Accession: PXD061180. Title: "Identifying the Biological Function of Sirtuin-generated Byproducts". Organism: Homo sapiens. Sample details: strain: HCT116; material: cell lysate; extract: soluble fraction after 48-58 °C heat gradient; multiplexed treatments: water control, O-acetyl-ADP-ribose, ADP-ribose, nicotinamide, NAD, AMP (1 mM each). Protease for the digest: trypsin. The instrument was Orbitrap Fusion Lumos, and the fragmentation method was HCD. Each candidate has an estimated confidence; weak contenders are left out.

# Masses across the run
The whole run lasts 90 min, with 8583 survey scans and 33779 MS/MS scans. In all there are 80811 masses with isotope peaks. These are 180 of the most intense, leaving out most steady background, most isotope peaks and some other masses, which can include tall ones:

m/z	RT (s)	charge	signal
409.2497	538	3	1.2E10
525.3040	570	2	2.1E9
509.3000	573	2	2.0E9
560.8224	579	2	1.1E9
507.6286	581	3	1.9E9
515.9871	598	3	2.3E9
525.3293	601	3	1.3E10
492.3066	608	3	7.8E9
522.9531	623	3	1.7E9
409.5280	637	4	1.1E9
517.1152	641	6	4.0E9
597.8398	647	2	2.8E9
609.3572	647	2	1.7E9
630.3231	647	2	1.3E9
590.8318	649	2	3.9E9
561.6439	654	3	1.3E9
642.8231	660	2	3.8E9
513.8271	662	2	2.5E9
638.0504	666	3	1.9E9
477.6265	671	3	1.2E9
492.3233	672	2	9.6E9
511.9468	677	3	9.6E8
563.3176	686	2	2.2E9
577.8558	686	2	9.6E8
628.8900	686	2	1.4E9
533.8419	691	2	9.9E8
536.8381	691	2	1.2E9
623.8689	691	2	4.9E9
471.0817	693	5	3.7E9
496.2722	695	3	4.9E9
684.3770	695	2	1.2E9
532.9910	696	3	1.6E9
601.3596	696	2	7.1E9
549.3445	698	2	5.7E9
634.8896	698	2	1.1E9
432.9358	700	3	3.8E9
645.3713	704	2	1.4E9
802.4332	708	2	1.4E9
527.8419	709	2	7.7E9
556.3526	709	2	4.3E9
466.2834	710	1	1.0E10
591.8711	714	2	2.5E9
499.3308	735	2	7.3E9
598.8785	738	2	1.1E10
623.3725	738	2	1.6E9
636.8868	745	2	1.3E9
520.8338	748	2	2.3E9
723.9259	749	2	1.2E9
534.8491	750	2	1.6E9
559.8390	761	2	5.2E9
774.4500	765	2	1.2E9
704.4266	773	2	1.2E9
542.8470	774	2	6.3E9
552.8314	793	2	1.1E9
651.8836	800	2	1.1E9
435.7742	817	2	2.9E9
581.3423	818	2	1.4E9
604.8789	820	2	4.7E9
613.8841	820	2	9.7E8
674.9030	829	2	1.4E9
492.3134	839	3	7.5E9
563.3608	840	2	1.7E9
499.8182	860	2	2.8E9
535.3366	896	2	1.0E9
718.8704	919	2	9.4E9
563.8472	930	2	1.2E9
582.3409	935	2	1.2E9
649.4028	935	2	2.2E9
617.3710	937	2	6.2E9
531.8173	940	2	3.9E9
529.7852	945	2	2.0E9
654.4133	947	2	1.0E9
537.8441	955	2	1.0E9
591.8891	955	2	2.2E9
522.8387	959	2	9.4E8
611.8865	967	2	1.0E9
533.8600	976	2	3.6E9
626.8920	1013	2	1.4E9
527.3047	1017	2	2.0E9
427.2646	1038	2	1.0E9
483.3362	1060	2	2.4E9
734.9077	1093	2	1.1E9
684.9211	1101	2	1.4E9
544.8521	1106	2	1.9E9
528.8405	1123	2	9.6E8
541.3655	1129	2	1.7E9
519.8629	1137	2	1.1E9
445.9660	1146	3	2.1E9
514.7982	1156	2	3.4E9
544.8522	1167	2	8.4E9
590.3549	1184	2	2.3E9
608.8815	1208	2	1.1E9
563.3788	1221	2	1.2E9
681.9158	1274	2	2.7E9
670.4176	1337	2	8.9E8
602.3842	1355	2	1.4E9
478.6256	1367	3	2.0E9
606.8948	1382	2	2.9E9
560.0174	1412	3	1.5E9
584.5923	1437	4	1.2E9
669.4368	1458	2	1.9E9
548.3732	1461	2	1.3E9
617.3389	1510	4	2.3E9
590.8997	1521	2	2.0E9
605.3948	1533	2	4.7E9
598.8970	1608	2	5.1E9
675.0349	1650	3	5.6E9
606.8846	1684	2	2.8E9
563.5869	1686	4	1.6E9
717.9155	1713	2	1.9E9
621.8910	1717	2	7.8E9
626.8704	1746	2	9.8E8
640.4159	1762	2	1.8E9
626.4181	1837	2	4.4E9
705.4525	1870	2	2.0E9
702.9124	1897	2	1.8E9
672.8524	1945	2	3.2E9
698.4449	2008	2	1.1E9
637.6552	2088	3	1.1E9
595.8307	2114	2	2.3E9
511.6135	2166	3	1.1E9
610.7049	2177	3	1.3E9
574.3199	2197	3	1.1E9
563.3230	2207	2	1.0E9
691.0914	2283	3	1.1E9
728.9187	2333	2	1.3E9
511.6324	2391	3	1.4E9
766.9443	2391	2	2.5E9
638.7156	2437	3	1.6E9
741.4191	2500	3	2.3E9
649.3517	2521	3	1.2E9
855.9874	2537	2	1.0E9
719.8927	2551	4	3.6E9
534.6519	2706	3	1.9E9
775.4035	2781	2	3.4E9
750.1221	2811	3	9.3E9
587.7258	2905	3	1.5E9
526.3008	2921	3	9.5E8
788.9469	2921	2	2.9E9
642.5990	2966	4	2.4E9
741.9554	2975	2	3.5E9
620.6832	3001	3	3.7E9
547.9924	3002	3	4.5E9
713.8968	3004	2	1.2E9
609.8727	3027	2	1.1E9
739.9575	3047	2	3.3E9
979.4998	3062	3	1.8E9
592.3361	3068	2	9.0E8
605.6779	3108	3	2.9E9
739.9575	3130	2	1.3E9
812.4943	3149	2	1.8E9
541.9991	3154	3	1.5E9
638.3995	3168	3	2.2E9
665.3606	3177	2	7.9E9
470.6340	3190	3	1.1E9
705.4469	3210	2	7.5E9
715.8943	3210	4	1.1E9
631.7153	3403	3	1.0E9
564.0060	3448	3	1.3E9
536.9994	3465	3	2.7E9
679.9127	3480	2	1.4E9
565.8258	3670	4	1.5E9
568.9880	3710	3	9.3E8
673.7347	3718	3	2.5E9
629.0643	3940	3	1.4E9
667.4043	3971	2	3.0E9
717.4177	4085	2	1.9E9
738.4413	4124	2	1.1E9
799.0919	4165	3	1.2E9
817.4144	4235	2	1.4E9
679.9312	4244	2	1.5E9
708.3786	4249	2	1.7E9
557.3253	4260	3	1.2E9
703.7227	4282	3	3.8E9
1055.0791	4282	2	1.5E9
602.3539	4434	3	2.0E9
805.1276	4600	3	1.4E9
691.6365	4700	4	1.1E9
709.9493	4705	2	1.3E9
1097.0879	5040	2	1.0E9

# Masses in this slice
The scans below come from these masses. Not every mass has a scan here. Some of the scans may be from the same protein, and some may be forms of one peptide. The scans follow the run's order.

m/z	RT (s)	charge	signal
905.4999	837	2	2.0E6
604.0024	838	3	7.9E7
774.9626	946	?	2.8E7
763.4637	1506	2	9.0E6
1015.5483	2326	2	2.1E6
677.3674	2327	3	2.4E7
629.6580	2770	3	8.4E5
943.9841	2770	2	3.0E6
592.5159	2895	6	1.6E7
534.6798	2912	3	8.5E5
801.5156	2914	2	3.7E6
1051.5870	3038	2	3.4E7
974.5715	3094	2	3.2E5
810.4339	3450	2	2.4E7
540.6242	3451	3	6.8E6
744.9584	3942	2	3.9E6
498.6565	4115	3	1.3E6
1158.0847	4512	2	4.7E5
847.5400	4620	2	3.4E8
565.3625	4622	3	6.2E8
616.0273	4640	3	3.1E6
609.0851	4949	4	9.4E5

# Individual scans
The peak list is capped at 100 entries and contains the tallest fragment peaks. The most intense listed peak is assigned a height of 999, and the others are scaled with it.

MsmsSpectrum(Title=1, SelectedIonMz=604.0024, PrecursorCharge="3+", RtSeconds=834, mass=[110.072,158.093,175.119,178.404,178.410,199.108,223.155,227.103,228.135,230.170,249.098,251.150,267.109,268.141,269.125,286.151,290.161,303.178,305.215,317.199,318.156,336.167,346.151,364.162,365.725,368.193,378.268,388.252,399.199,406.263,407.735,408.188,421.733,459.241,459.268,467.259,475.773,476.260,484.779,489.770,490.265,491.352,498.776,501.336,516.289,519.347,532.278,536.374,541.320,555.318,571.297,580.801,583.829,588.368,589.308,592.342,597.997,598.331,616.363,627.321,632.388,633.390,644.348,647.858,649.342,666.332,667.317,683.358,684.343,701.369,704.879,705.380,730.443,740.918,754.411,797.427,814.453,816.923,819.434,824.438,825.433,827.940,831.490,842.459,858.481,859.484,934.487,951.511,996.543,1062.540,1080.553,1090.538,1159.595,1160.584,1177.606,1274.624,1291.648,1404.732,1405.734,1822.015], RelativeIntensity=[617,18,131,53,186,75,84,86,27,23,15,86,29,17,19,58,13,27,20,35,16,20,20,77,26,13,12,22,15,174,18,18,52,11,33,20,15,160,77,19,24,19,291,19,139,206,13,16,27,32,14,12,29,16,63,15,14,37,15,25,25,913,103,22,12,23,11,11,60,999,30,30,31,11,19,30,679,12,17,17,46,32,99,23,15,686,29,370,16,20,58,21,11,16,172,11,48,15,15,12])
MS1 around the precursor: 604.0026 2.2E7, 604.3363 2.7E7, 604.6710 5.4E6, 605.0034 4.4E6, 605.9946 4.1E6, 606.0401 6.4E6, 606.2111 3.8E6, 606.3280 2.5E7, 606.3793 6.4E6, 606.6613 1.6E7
Peak identities:
175.119 → y1
303.178 → y2
459.268 → y4
516.289 → y5
644.348 → y6
701.369 → y7
814.453 → y8
407.735 → y8++
951.511 → y9
476.260 → y9++
1080.553 → y10
1177.606 → y11
589.308 → y11++
1291.648 → y12
1404.732 → y13
406.263 → b1
519.347 → b2
633.390 → b3
730.443 → b4
859.484 → b5
996.543 → b6
498.776 → b6++
555.318 → b7++
583.829 → b8++
647.858 → b9++
704.879 → b11++
754.411 → b12++
158.093 → y1-NH3
286.151 → y2-NH3
627.321 → y6-NH3
684.343 → y7-NH3
797.427 → y8-NH3
934.487 → y9-NH3
1062.540 → y10-H2O
1159.595 → y11-H2O
1160.584 → y11-NH3
1274.624 → y12-NH3
501.336 → b2-H2O
616.363 → b3-NH3
842.459 → b5-NH3
489.770 → b6-H2O++
490.265 → b6-NH3++
378.268 → a1
491.352 → a2
831.490 → a5
597.997 → parent-H2O+++
598.331 → parent-NH3+++
199.108 → PE-CO internal
223.155 → HL-CO internal
227.103 → PE internal
228.135 → LN internal
249.098 → EH-H2O internal
251.150 → HL internal
267.109 → EH internal
346.151 → PEH-H2O internal
364.162 → PEH internal
110.072 → imm(H)
305.215 → cleaved tag
705.380 → b11++ isotope
1405.734 → y13 isotope
Putative peptide: (tmtpro)-TLNPEHLGQGGVQR - almost certain

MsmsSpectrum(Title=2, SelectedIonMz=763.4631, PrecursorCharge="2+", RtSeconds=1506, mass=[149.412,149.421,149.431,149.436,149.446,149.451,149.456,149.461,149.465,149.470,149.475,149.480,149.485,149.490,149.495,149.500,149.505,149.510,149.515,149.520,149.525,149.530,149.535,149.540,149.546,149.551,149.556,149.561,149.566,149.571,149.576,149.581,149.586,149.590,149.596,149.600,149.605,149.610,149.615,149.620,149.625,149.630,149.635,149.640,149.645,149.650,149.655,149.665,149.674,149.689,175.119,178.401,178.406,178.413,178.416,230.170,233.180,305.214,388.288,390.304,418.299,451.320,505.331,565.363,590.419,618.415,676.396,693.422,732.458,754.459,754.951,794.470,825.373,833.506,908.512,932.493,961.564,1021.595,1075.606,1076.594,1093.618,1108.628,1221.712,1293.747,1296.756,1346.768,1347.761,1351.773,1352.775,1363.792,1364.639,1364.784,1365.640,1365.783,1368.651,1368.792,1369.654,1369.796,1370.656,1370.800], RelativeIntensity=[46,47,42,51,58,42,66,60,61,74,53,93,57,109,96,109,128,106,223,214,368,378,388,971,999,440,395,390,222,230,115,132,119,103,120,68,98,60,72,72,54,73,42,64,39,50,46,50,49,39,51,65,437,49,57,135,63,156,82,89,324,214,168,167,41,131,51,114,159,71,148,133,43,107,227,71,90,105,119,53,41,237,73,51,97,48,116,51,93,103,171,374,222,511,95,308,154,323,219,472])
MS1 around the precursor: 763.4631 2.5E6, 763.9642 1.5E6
Peak identities:
451.320 → y1
565.363 → y2
693.422 → y3
794.470 → y4
908.512 → y5
1021.595 → y6
1108.628 → y7
418.299 → b1
505.331 → b2
618.415 → b3
732.458 → b4
833.506 → b5
961.564 → b6
1075.606 → b7
676.396 → y3-NH3
390.304 → a1
590.419 → a3
754.459 → parent-H2O++
754.951 → parent-NH3++
305.214 → cleaved tag
Putative peptide: (tmtpro)-LSINTQNK(tmtpro) - almost certain

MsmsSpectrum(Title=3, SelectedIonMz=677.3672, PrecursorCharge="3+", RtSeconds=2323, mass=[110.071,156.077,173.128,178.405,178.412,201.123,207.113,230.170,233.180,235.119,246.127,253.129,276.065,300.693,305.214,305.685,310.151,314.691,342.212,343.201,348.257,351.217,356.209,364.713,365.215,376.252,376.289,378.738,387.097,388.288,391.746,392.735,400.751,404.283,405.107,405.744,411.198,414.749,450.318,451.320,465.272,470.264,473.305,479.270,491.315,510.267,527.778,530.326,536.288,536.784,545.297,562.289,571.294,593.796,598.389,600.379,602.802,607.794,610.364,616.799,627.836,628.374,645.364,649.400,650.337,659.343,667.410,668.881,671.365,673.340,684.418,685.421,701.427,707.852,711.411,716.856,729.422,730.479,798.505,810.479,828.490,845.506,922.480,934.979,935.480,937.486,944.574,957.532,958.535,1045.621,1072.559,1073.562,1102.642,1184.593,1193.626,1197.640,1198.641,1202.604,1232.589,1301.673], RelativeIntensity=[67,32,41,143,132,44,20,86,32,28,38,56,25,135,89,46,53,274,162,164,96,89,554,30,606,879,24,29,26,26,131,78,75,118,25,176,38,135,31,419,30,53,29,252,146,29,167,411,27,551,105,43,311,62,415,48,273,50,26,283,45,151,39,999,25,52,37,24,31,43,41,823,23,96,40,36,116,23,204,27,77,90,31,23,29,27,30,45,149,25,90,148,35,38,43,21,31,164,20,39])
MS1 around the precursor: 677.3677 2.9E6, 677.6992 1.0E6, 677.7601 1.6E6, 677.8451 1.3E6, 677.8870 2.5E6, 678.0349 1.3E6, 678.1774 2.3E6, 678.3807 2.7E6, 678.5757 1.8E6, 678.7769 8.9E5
Peak identities:
451.320 → y1
598.389 → y2
685.421 → y3
798.505 → y4
958.535 → y5
1073.562 → y6
1202.604 → y7
1301.673 → y8
404.283 → b1
491.315 → b2
628.374 → b3
314.691 → b3++
729.422 → b4
365.215 → b4++
828.490 → b5
414.749 → b5++
957.532 → b6
479.270 → b6++
1072.559 → b7
536.784 → b7++
1232.589 → b8
616.799 → b8++
673.340 → b9++
716.856 → b10++
667.410 → y3-H2O
1184.593 → y7-H2O
473.305 → b2-H2O
610.364 → b3-H2O
305.685 → b3-H2O++
711.411 → b4-H2O
356.209 → b4-H2O++
810.479 → b5-H2O
405.744 → b5-H2O++
470.264 → b6-H2O++
527.778 → b7-H2O++
607.794 → b8-H2O++
707.852 → b10-H2O++
376.289 → a1
600.379 → a3
701.427 → a4
671.365 → parent-H2O+++
173.128 → TV-CO internal
201.123 → TV internal
276.065 → DC(cam) internal
387.097 → EDC(cam)-H2O internal
405.107 → EDC(cam) internal
110.071 → imm(H)
305.214 → cleaved tag
Putative peptide: (tmtpro)-VSHTVEDC(cam)LSFK(tmtpro) - almost certain

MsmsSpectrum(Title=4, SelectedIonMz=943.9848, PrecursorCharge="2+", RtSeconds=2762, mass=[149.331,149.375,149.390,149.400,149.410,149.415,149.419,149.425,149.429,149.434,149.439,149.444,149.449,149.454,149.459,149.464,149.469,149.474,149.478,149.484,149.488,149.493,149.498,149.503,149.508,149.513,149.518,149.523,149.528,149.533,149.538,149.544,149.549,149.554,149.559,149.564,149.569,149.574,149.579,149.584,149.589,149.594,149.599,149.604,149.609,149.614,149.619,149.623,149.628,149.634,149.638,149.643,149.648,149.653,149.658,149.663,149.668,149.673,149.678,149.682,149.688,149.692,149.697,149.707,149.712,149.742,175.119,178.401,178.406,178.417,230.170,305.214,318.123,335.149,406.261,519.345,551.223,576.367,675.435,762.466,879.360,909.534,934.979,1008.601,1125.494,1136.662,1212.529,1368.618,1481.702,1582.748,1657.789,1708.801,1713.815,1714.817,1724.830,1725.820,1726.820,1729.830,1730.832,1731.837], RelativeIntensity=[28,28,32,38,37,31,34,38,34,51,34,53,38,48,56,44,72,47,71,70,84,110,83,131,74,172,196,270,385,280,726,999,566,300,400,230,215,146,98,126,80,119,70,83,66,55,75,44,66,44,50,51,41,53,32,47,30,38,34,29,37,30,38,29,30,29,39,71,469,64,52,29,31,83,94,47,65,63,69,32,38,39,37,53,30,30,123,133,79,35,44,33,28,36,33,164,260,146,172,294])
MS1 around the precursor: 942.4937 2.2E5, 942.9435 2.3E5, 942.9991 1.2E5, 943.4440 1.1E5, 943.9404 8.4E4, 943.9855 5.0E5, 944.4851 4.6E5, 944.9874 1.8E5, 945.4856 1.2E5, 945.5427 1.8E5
Peak identities:
175.119 → y1
335.149 → y2
551.223 → y4
879.360 → y7
1125.494 → y9
1212.529 → y10
1368.618 → y12
1481.702 → y13
406.261 → b1
519.345 → b2
576.367 → b3
675.435 → b4
762.466 → b5
909.534 → b6
1008.601 → b7
1136.662 → b8
318.123 → y2-NH3
934.979 → parent-H2O++
305.214 → cleaved tag
Putative peptide: (tmtpro)-TLGVSFVQAESEC(cam)R - highly likely

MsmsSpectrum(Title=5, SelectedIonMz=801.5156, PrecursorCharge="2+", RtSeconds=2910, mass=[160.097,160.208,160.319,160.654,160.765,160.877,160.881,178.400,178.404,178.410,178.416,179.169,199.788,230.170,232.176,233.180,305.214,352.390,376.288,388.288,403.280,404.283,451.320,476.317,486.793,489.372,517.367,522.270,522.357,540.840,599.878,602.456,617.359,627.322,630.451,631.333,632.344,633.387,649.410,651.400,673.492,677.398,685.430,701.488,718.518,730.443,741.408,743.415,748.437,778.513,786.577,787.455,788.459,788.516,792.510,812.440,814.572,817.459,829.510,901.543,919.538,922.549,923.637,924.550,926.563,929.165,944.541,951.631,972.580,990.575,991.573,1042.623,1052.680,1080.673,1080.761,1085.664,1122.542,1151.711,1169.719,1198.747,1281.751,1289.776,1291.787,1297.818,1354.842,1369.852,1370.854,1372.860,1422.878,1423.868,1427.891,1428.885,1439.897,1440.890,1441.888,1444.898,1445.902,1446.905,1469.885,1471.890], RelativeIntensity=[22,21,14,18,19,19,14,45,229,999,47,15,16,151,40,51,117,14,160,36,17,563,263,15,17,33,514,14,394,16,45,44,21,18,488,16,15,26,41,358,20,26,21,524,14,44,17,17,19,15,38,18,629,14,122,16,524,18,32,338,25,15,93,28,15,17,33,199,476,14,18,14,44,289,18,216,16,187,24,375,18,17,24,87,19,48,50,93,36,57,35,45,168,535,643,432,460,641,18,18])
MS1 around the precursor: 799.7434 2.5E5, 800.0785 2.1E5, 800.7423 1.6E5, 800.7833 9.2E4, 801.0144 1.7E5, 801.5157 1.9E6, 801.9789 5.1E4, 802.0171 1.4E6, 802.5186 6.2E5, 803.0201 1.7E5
Peak identities:
451.320 → y1
522.357 → y2
651.400 → y3
788.459 → y4
901.543 → y5
972.580 → y6
486.793 → y6++
1085.664 → y7
1198.747 → y8
599.878 → y8++
404.283 → b1
517.367 → b2
630.451 → b3
701.488 → b4
814.572 → b5
951.631 → b6
476.317 → b6++
1080.673 → b7
540.840 → b7++
1151.711 → b8
633.387 → y3-H2O
376.288 → a1
489.372 → a2
602.456 → a3
673.492 → a4
786.577 → a5
923.637 → a6
1052.680 → a7
792.510 → parent-H2O++
305.214 → cleaved tag
Putative peptide: (tmtpro)-VLIALHEAK(tmtpro) - almost certain

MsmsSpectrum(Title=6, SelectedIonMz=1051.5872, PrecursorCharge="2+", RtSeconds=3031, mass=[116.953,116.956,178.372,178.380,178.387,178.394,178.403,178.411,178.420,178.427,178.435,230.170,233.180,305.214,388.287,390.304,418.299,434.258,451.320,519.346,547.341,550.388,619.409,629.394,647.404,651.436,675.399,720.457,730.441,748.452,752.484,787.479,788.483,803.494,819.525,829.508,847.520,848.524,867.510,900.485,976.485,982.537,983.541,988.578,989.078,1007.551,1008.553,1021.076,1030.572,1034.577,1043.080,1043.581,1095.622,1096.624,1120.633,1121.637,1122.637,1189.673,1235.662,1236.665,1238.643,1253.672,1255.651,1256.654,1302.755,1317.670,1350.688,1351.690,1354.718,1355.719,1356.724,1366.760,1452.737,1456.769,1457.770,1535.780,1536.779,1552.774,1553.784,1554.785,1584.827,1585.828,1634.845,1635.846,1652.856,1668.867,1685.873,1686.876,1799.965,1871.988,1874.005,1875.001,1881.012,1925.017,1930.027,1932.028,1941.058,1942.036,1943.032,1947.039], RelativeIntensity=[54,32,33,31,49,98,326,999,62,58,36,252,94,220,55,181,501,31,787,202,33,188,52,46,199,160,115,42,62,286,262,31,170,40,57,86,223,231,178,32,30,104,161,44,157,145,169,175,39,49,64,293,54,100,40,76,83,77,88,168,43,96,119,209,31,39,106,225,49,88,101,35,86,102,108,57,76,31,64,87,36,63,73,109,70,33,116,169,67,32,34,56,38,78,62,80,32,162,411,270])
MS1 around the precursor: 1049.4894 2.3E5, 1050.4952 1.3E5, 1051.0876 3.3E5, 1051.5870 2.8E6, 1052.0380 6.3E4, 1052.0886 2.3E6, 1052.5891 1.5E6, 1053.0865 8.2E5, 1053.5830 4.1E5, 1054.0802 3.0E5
Peak identities:
451.320 → y1
550.388 → y2
651.436 → y3
752.484 → y4
867.510 → y5
982.537 → y6
1095.622 → y7
1255.651 → y8
1354.718 → y9
418.299 → b1
519.346 → b2
647.404 → b3
748.452 → b4
847.520 → b5
1007.551 → b6
1120.633 → b7
1235.662 → b8
1350.688 → b9
1552.774 → b11
629.394 → b3-H2O
730.441 → b4-H2O
829.508 → b5-H2O
390.304 → a1
619.409 → a3
720.457 → a4
819.525 → a5
1043.080 → parent-NH3++
305.214 → cleaved tag
848.524 → b5 isotope
1008.553 → b6 isotope
Putative peptide: (tmtpro)-LTQTVC(cam)LDDTTVK(tmtpro) - almost certain

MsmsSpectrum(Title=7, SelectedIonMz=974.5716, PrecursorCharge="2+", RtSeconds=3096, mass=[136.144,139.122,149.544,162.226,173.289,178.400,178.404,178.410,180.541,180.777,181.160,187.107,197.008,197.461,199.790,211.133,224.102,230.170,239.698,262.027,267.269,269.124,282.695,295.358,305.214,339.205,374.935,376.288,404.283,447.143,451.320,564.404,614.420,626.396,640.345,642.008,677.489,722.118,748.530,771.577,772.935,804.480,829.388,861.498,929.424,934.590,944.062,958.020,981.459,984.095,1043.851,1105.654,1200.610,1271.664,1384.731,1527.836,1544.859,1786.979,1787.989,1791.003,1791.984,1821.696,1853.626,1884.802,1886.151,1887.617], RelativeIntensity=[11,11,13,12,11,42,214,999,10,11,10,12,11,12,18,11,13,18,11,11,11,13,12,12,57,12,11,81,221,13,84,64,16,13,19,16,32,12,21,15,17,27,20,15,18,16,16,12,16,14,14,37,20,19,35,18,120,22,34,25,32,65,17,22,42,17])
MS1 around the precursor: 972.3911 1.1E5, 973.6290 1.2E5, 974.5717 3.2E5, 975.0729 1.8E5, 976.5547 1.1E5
Peak identities:
451.320 → y1
564.404 → y2
677.489 → y3
748.530 → y4
934.590 → y6
1105.654 → y8
1544.859 → y12
772.935 → y12++
404.283 → b1
614.420 → b3
1200.610 → b9
1271.664 → b10
1384.731 → b11
1527.836 → y12-NH3
376.288 → a1
305.214 → cleaved tag
Putative peptide: (tmtpro)-VPINDGNGEAILK(tmtpro) - almost certain

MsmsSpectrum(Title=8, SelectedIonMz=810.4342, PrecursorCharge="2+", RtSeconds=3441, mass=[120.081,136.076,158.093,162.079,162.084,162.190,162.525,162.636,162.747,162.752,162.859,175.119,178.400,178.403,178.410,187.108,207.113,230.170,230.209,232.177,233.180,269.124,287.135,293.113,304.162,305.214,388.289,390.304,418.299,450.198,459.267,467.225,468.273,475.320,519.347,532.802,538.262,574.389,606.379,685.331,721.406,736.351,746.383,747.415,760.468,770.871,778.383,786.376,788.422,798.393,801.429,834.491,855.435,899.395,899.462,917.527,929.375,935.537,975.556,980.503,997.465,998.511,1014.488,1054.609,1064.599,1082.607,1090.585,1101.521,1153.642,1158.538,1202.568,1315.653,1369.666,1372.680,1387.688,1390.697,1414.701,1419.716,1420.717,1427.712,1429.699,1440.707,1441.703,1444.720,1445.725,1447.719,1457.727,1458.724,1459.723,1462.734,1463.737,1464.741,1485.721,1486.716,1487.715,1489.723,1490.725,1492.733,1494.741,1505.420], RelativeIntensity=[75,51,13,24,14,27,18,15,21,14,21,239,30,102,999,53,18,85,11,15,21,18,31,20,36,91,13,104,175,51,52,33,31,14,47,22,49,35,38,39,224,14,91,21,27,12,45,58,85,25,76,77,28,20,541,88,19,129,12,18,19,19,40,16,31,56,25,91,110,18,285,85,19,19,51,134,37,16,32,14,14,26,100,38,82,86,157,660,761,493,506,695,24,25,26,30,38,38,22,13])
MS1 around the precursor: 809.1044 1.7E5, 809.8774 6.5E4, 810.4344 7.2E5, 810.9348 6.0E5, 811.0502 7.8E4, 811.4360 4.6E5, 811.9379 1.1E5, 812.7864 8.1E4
Peak identities:
175.119 → y1
304.162 → y2
467.225 → y3
538.262 → y4
685.331 → y5
786.376 → y6
899.462 → y7
1014.488 → y8
1101.521 → y9
1202.568 → y10
418.299 → b1
519.347 → b2
606.379 → b3
721.406 → b4
834.491 → b5
935.537 → b6
1082.607 → b7
1153.642 → b8
158.093 → y1-NH3
287.135 → y2-NH3
450.198 → y3-NH3
997.465 → y8-NH3
917.527 → b6-H2O
1064.599 → b7-H2O
390.304 → a1
1054.609 → a7
801.429 → parent-H2O++
120.081 → imm(F)
136.076 → imm(Y)
305.214 → cleaved tag
Putative peptide: (tmtpro)-LTSDLTFAYER - almost certain

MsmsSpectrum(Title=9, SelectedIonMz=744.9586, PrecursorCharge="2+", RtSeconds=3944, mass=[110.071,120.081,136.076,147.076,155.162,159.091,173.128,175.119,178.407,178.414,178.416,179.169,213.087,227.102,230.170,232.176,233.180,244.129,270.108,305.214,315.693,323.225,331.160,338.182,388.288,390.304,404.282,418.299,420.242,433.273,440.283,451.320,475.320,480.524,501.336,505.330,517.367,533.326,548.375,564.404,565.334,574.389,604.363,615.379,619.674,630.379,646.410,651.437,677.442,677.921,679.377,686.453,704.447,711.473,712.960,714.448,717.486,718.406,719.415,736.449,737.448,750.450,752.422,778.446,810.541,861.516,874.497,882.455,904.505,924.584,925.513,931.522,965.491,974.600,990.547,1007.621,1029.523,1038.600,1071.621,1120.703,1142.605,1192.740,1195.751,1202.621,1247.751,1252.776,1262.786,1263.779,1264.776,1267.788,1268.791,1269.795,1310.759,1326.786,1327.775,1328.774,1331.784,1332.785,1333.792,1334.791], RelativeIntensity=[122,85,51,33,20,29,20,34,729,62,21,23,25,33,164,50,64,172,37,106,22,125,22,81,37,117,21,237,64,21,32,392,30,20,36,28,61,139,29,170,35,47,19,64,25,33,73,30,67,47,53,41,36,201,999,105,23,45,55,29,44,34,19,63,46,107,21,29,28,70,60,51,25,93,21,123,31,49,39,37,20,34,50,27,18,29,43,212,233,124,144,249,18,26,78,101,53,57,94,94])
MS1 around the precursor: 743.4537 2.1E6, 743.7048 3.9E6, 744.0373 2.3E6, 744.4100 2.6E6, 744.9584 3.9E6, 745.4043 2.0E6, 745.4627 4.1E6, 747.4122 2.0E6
Peak identities:
451.320 → y1
564.404 → y2
711.473 → y3
810.541 → y4
924.584 → y5
1071.621 → y6
418.299 → b1
565.334 → b2
679.377 → b3
778.446 → b4
925.513 → b5
1038.600 → b6
1007.621 → y6-CH4SO
501.336 → b2-CH4SO
615.379 → b3-CH4SO
714.448 → b4-CH4SO
861.516 → b5-CH4SO
974.600 → b6-CH4SO
390.304 → a1
750.450 → a4
712.960 → parent-CH4SO++
736.449 → parent-NH3++
120.081 → imm(F)
305.214 → cleaved tag
Putative peptide: (tmtpro)-LM(ox)NVFLK(tmtpro) - almost certain

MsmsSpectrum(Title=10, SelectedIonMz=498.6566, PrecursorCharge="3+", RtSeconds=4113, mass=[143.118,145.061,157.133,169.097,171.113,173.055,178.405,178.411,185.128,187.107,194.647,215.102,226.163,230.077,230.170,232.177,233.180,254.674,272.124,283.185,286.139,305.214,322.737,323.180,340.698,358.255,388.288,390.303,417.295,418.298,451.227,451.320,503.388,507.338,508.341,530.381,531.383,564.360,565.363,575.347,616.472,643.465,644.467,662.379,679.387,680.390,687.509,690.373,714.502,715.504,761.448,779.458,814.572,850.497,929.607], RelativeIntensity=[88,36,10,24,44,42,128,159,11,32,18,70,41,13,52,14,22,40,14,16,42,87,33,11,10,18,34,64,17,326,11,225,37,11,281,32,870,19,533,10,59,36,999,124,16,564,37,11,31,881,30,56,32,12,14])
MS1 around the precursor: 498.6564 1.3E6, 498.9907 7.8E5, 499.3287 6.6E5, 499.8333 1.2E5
Peak identities:
451.320 → y1
226.163 → y1++
508.341 → y2
254.674 → y2++
565.363 → y3
283.185 → y3++
680.390 → y4
340.698 → y4++
779.458 → y5
850.497 → y6
418.298 → b1
531.383 → b2
644.467 → b3
715.504 → b4
814.572 → b5
929.607 → b6
662.379 → y4-H2O
761.448 → y5-H2O
390.303 → a1
503.388 → a2
616.472 → a3
687.509 → a4
143.118 → AV-CO internal
145.061 → DG-CO internal
157.133 → LA-CO internal
171.113 → AV internal
173.055 → DG internal
185.128 → LA internal
187.107 → VD-CO internal
215.102 → VD internal
230.077 → DGG internal
272.124 → VDG internal
286.139 → AVD internal
305.214 → cleaved tag
Putative peptide: (tmtpro)-LLLAVDGGK(tmtpro) - almost certain

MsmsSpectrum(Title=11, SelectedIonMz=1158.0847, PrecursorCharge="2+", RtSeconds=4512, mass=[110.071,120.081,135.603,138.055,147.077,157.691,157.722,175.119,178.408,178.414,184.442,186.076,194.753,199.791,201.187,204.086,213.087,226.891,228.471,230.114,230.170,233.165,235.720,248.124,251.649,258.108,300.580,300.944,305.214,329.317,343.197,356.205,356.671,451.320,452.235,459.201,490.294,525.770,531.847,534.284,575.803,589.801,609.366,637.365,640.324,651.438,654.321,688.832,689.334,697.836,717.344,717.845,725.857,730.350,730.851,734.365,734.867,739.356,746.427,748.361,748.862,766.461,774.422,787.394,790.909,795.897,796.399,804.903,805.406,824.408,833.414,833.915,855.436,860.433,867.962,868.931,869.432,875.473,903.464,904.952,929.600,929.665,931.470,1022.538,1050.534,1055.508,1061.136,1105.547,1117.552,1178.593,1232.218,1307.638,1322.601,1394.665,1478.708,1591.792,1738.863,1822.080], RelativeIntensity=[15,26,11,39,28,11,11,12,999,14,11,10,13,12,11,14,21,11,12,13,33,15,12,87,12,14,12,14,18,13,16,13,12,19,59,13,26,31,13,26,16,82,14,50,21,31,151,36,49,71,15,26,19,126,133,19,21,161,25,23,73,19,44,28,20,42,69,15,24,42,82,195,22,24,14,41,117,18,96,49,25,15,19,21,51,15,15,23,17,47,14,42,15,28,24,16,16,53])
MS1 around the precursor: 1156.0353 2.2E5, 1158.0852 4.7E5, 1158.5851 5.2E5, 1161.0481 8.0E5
Peak identities:
147.077 → y1
248.124 → y2
490.294 → b2
637.365 → b3
774.422 → b4
903.464 → b5
1050.534 → b6
1178.593 → b7
1307.638 → b8
1394.665 → b9
697.836 → b9++
748.361 → b10++
804.903 → b11++
833.414 → b12++
868.931 → b13++
230.114 → y2-H2O
343.197 → y3-H2O
688.832 → b9-H2O++
739.356 → b10-H2O++
795.897 → b11-H2O++
824.408 → b12-H2O++
609.366 → a3
746.427 → a4
875.473 → a5
1022.538 → a6
110.071 → imm(H)
120.081 → imm(F)
305.214 → cleaved tag
689.334 → b9-H2O++ isotope
796.399 → b11-H2O++ isotope
805.406 → b11++ isotope
Putative peptide: (tmtpro)-GQFHEFQESTIGAAFLTQ - almost certain

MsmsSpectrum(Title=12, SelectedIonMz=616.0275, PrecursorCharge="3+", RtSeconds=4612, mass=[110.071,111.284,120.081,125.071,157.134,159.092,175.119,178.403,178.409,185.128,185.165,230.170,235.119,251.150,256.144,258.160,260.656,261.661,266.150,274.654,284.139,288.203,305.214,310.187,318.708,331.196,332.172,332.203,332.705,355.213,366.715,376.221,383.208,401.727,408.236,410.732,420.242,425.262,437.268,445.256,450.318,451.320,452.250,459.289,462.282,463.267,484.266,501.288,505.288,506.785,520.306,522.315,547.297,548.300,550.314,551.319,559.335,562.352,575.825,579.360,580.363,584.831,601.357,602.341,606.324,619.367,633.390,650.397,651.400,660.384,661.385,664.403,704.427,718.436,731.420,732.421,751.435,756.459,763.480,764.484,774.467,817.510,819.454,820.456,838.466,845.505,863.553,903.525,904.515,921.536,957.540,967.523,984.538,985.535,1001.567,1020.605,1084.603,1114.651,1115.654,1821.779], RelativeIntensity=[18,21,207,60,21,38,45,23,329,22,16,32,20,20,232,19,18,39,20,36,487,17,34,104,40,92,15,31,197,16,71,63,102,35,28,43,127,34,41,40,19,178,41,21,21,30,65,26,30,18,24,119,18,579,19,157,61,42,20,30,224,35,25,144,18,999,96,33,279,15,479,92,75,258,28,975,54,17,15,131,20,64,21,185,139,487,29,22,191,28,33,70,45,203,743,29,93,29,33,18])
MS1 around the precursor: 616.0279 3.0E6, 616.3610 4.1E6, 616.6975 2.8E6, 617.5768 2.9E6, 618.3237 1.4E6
Peak identities:
175.119 → y1
288.203 → y2
425.262 → y3
522.315 → y4
261.661 → y4++
619.367 → y5
310.187 → y5++
718.436 → y6
904.515 → y7
1001.567 → y8
501.288 → y8++
1114.651 → y9
420.242 → b1
548.300 → b2
661.385 → b3
732.421 → b4
845.505 → b5
408.236 → y3-NH3
505.288 → y4-NH3
602.341 → y5-NH3
984.538 → y8-NH3
584.831 → y10-NH3++
520.306 → a2
633.390 → a3
704.427 → a4
817.510 → a5
157.134 → LA-CO internal
185.128 → LA internal
235.119 → PH internal
251.150 → HL internal
256.144 → PW-CO internal
284.139 → PW internal
332.172 → PPH internal
383.208 → PWV internal
445.256 → PPHL internal
110.071 → imm(H)
159.092 → imm(W)
305.214 → cleaved tag
1115.654 → y9 isotope
Putative peptide: (tmtpro)-DQLALPWVPPHLR - almost certain

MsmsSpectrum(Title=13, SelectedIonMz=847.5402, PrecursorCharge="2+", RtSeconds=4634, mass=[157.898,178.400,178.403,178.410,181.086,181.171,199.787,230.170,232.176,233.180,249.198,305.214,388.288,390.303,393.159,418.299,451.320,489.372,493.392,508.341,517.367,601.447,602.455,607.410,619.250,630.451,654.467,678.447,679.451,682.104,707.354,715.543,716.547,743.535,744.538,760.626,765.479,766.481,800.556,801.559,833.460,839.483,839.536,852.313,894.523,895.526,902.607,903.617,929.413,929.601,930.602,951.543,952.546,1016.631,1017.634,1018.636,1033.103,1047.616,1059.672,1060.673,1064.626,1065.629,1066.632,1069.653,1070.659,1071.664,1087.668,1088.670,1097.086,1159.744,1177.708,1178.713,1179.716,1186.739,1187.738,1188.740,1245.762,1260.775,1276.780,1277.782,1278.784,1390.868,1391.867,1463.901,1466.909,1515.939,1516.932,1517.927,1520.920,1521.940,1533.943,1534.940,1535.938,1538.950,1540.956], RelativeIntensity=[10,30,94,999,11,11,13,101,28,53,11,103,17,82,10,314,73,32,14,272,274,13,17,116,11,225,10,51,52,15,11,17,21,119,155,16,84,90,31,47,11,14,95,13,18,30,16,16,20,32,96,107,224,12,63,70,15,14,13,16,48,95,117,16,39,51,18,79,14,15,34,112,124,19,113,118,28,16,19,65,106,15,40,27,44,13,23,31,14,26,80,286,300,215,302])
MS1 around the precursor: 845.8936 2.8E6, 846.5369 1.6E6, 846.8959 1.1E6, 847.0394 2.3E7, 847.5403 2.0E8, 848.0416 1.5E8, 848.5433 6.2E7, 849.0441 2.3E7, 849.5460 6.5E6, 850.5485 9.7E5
Peak identities:
451.320 → y1
508.341 → y2
607.410 → y3
678.447 → y4
765.479 → y5
894.523 → y6
951.543 → y7
1064.626 → y8
1177.708 → y9
1276.780 → y10
418.299 → b1
517.367 → b2
630.451 → b3
743.535 → b4
800.556 → b5
929.601 → b6
1016.631 → b7
1087.668 → b8
1186.739 → b9
1069.653 → b8-H2O
390.303 → a1
489.372 → a2
602.455 → a3
715.543 → a4
1059.672 → a8
305.214 → cleaved tag
1060.673 → a8 isotope
Putative peptide: (tmtpro)-LVLLGESAVGK(tmtpro) - almost certain

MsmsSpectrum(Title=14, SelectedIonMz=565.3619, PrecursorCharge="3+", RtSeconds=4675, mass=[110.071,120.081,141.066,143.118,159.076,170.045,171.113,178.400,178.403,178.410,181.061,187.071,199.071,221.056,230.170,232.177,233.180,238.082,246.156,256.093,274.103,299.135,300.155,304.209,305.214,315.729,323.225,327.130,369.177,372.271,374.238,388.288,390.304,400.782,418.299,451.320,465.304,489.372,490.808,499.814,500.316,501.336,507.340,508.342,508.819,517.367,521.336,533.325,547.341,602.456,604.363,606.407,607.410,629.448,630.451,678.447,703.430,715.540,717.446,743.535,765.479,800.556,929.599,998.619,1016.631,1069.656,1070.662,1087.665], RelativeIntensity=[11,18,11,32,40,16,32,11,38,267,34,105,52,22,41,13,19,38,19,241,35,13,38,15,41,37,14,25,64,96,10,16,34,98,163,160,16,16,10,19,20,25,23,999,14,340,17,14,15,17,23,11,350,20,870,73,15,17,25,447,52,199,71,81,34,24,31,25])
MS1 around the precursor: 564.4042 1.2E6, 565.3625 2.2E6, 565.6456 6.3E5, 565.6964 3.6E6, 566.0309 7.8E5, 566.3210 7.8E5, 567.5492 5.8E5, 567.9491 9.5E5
The same neutral mass as scan 13, at another charge. Recurring here: that scan's b6, b7, b8, y1, y2, y3, y4 and y5.
Peak identities:
451.320 → y1
508.342 → y2
607.410 → y3
304.209 → y3++
678.447 → y4
765.479 → y5
418.299 → b1
517.367 → b2
630.451 → b3
743.535 → b4
800.556 → b5
929.599 → b6
1016.631 → b7
1087.665 → b8
374.238 → y5-H2O++
998.619 → b7-H2O
1069.656 → b8-H2O
390.304 → a1
489.372 → a2
602.456 → a3
715.540 → a4
141.066 → SA-H2O internal
143.118 → LG-CO internal
159.076 → SA internal
171.113 → LG internal
187.071 → GE internal
256.093 → GES-H2O internal
274.103 → GES internal
300.155 → LGE internal
305.214 → cleaved tag
1070.662 → b8-H2O isotope
Putative peptide: (tmtpro)-LVLLGESAVGK(tmtpro) - almost certain

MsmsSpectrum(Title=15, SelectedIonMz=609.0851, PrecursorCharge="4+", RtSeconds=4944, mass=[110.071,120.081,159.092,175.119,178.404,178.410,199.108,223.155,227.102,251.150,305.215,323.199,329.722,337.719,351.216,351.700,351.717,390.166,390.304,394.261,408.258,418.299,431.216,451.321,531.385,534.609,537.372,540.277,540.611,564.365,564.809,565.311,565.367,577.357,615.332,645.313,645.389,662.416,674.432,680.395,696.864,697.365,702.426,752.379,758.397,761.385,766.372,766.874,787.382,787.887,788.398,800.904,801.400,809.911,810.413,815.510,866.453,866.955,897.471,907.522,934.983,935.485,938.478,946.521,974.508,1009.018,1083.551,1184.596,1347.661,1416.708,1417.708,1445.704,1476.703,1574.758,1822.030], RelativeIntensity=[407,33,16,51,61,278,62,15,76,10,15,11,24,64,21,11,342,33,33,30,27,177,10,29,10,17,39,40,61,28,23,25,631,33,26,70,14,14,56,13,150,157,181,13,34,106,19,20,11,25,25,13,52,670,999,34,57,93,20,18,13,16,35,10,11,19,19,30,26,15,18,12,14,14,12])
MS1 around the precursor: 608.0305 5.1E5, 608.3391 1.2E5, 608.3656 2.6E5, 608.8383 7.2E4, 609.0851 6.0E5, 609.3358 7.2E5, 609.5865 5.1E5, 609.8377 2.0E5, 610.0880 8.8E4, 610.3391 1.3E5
Peak identities:
175.119 → y1
645.313 → y6
758.397 → y7
564.809 → y9++
615.332 → y10++
696.864 → y11++
761.385 → y12++
809.911 → y13++
540.277 → y13+++
866.453 → y14++
934.983 → y15++
418.299 → b1
565.367 → b2
702.426 → b3
351.717 → b3++
815.510 → b4
408.258 → b4++
752.379 → y12-H2O++
800.904 → y13-H2O++
801.400 → y13-NH3++
390.304 → a1
537.372 → a2
674.432 → a3
199.108 → PE-CO internal
223.155 → HL-CO internal
227.102 → PE internal
251.150 → HL internal
390.166 → PEY internal
110.071 → imm(H)
120.081 → imm(F)
159.092 → imm(W)
305.215 → cleaved tag
540.611 → y13+++ isotope
565.311 → y9++ isotope
697.365 → y11++ isotope
810.413 → y13++ isotope
866.955 → y14++ isotope
935.485 → y15++ isotope
Putative peptide: (tmtpro)-LFHLPEYTWR(me2)LPC(cam)GGVR - about even

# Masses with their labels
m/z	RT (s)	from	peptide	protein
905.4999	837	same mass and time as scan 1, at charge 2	(tmtpro)-TLNPEHLGQGGVQR	C3 of Bos taurus, a contaminant
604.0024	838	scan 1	(tmtpro)-TLNPEHLGQGGVQR	C3 of Bos taurus, a contaminant
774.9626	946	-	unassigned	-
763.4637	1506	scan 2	(tmtpro)-LSINTQNK(tmtpro)	C3 of Bos taurus, a contaminant
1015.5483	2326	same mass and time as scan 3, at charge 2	(tmtpro)-VSHTVEDC(cam)LSFK(tmtpro)	C3 of Bos taurus, a contaminant
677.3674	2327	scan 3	(tmtpro)-VSHTVEDC(cam)LSFK(tmtpro)	C3 of Bos taurus, a contaminant
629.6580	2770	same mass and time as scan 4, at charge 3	(tmtpro)-TLGVSFVQAESEC(cam)R	CCDC22
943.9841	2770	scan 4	(tmtpro)-TLGVSFVQAESEC(cam)R	CCDC22
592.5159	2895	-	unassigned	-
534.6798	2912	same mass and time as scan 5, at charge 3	(tmtpro)-VLIALHEAK(tmtpro)	C3 of Bos taurus, a contaminant
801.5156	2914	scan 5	(tmtpro)-VLIALHEAK(tmtpro)	C3 of Bos taurus, a contaminant
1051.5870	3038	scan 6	(tmtpro)-LTQTVC(cam)LDDTTVK(tmtpro)	RAB5A (or a close relative)
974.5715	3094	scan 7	(tmtpro)-VPINDGNGEAILK(tmtpro)	C3 of Bos taurus, a contaminant
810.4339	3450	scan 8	(tmtpro)-LTSDLTFAYER	HEXA
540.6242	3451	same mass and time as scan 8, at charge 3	(tmtpro)-LTSDLTFAYER	HEXA
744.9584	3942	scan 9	(tmtpro)-LM(ox)NVFLK(tmtpro)	C3 of Bos taurus, a contaminant
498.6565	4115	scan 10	(tmtpro)-LLLAVDGGK(tmtpro)	GET4
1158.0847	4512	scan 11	(tmtpro)-GQFHEFQESTIGAAFLTQ	RAB5A
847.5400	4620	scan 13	(tmtpro)-LVLLGESAVGK(tmtpro)	RAB5A (or a close relative)
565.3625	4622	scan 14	(tmtpro)-LVLLGESAVGK(tmtpro)	RAB5A (or a close relative)
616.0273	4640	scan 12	(tmtpro)-DQLALPWVPPHLR	CCDC22
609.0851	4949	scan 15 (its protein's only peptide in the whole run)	(tmtpro)-LFHLPEYTWR(me2)LPC(cam)GGVR (uncertain)	TNIP1, if the peptide is right (rests on one peptide)

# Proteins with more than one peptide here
- Scans 1, 2, 3, 5, 7 and 9: 6 peptides of Complement C3 (C3, Q2UVX4, Bos taurus), a common contaminant. These scans cover residues 290-302, 407-414, 789-795, 945-958, 1146-1154 and 1449-1460 of its 1661 residues.
- Scans 4 and 12: 2 peptides of Coiled-coil domain-containing protein 22 (CCDC22, O60826). These scans cover residues 136-148 and 357-370 of its 627 residues.
- Scans 6, 11, 13 and 14: 3 peptides of Ras-related protein Rab-5A (RAB5A, P20339). These scans cover residues 23-33 and 43-70 of its 215 residues. 2 of the peptides could also come from a close relative.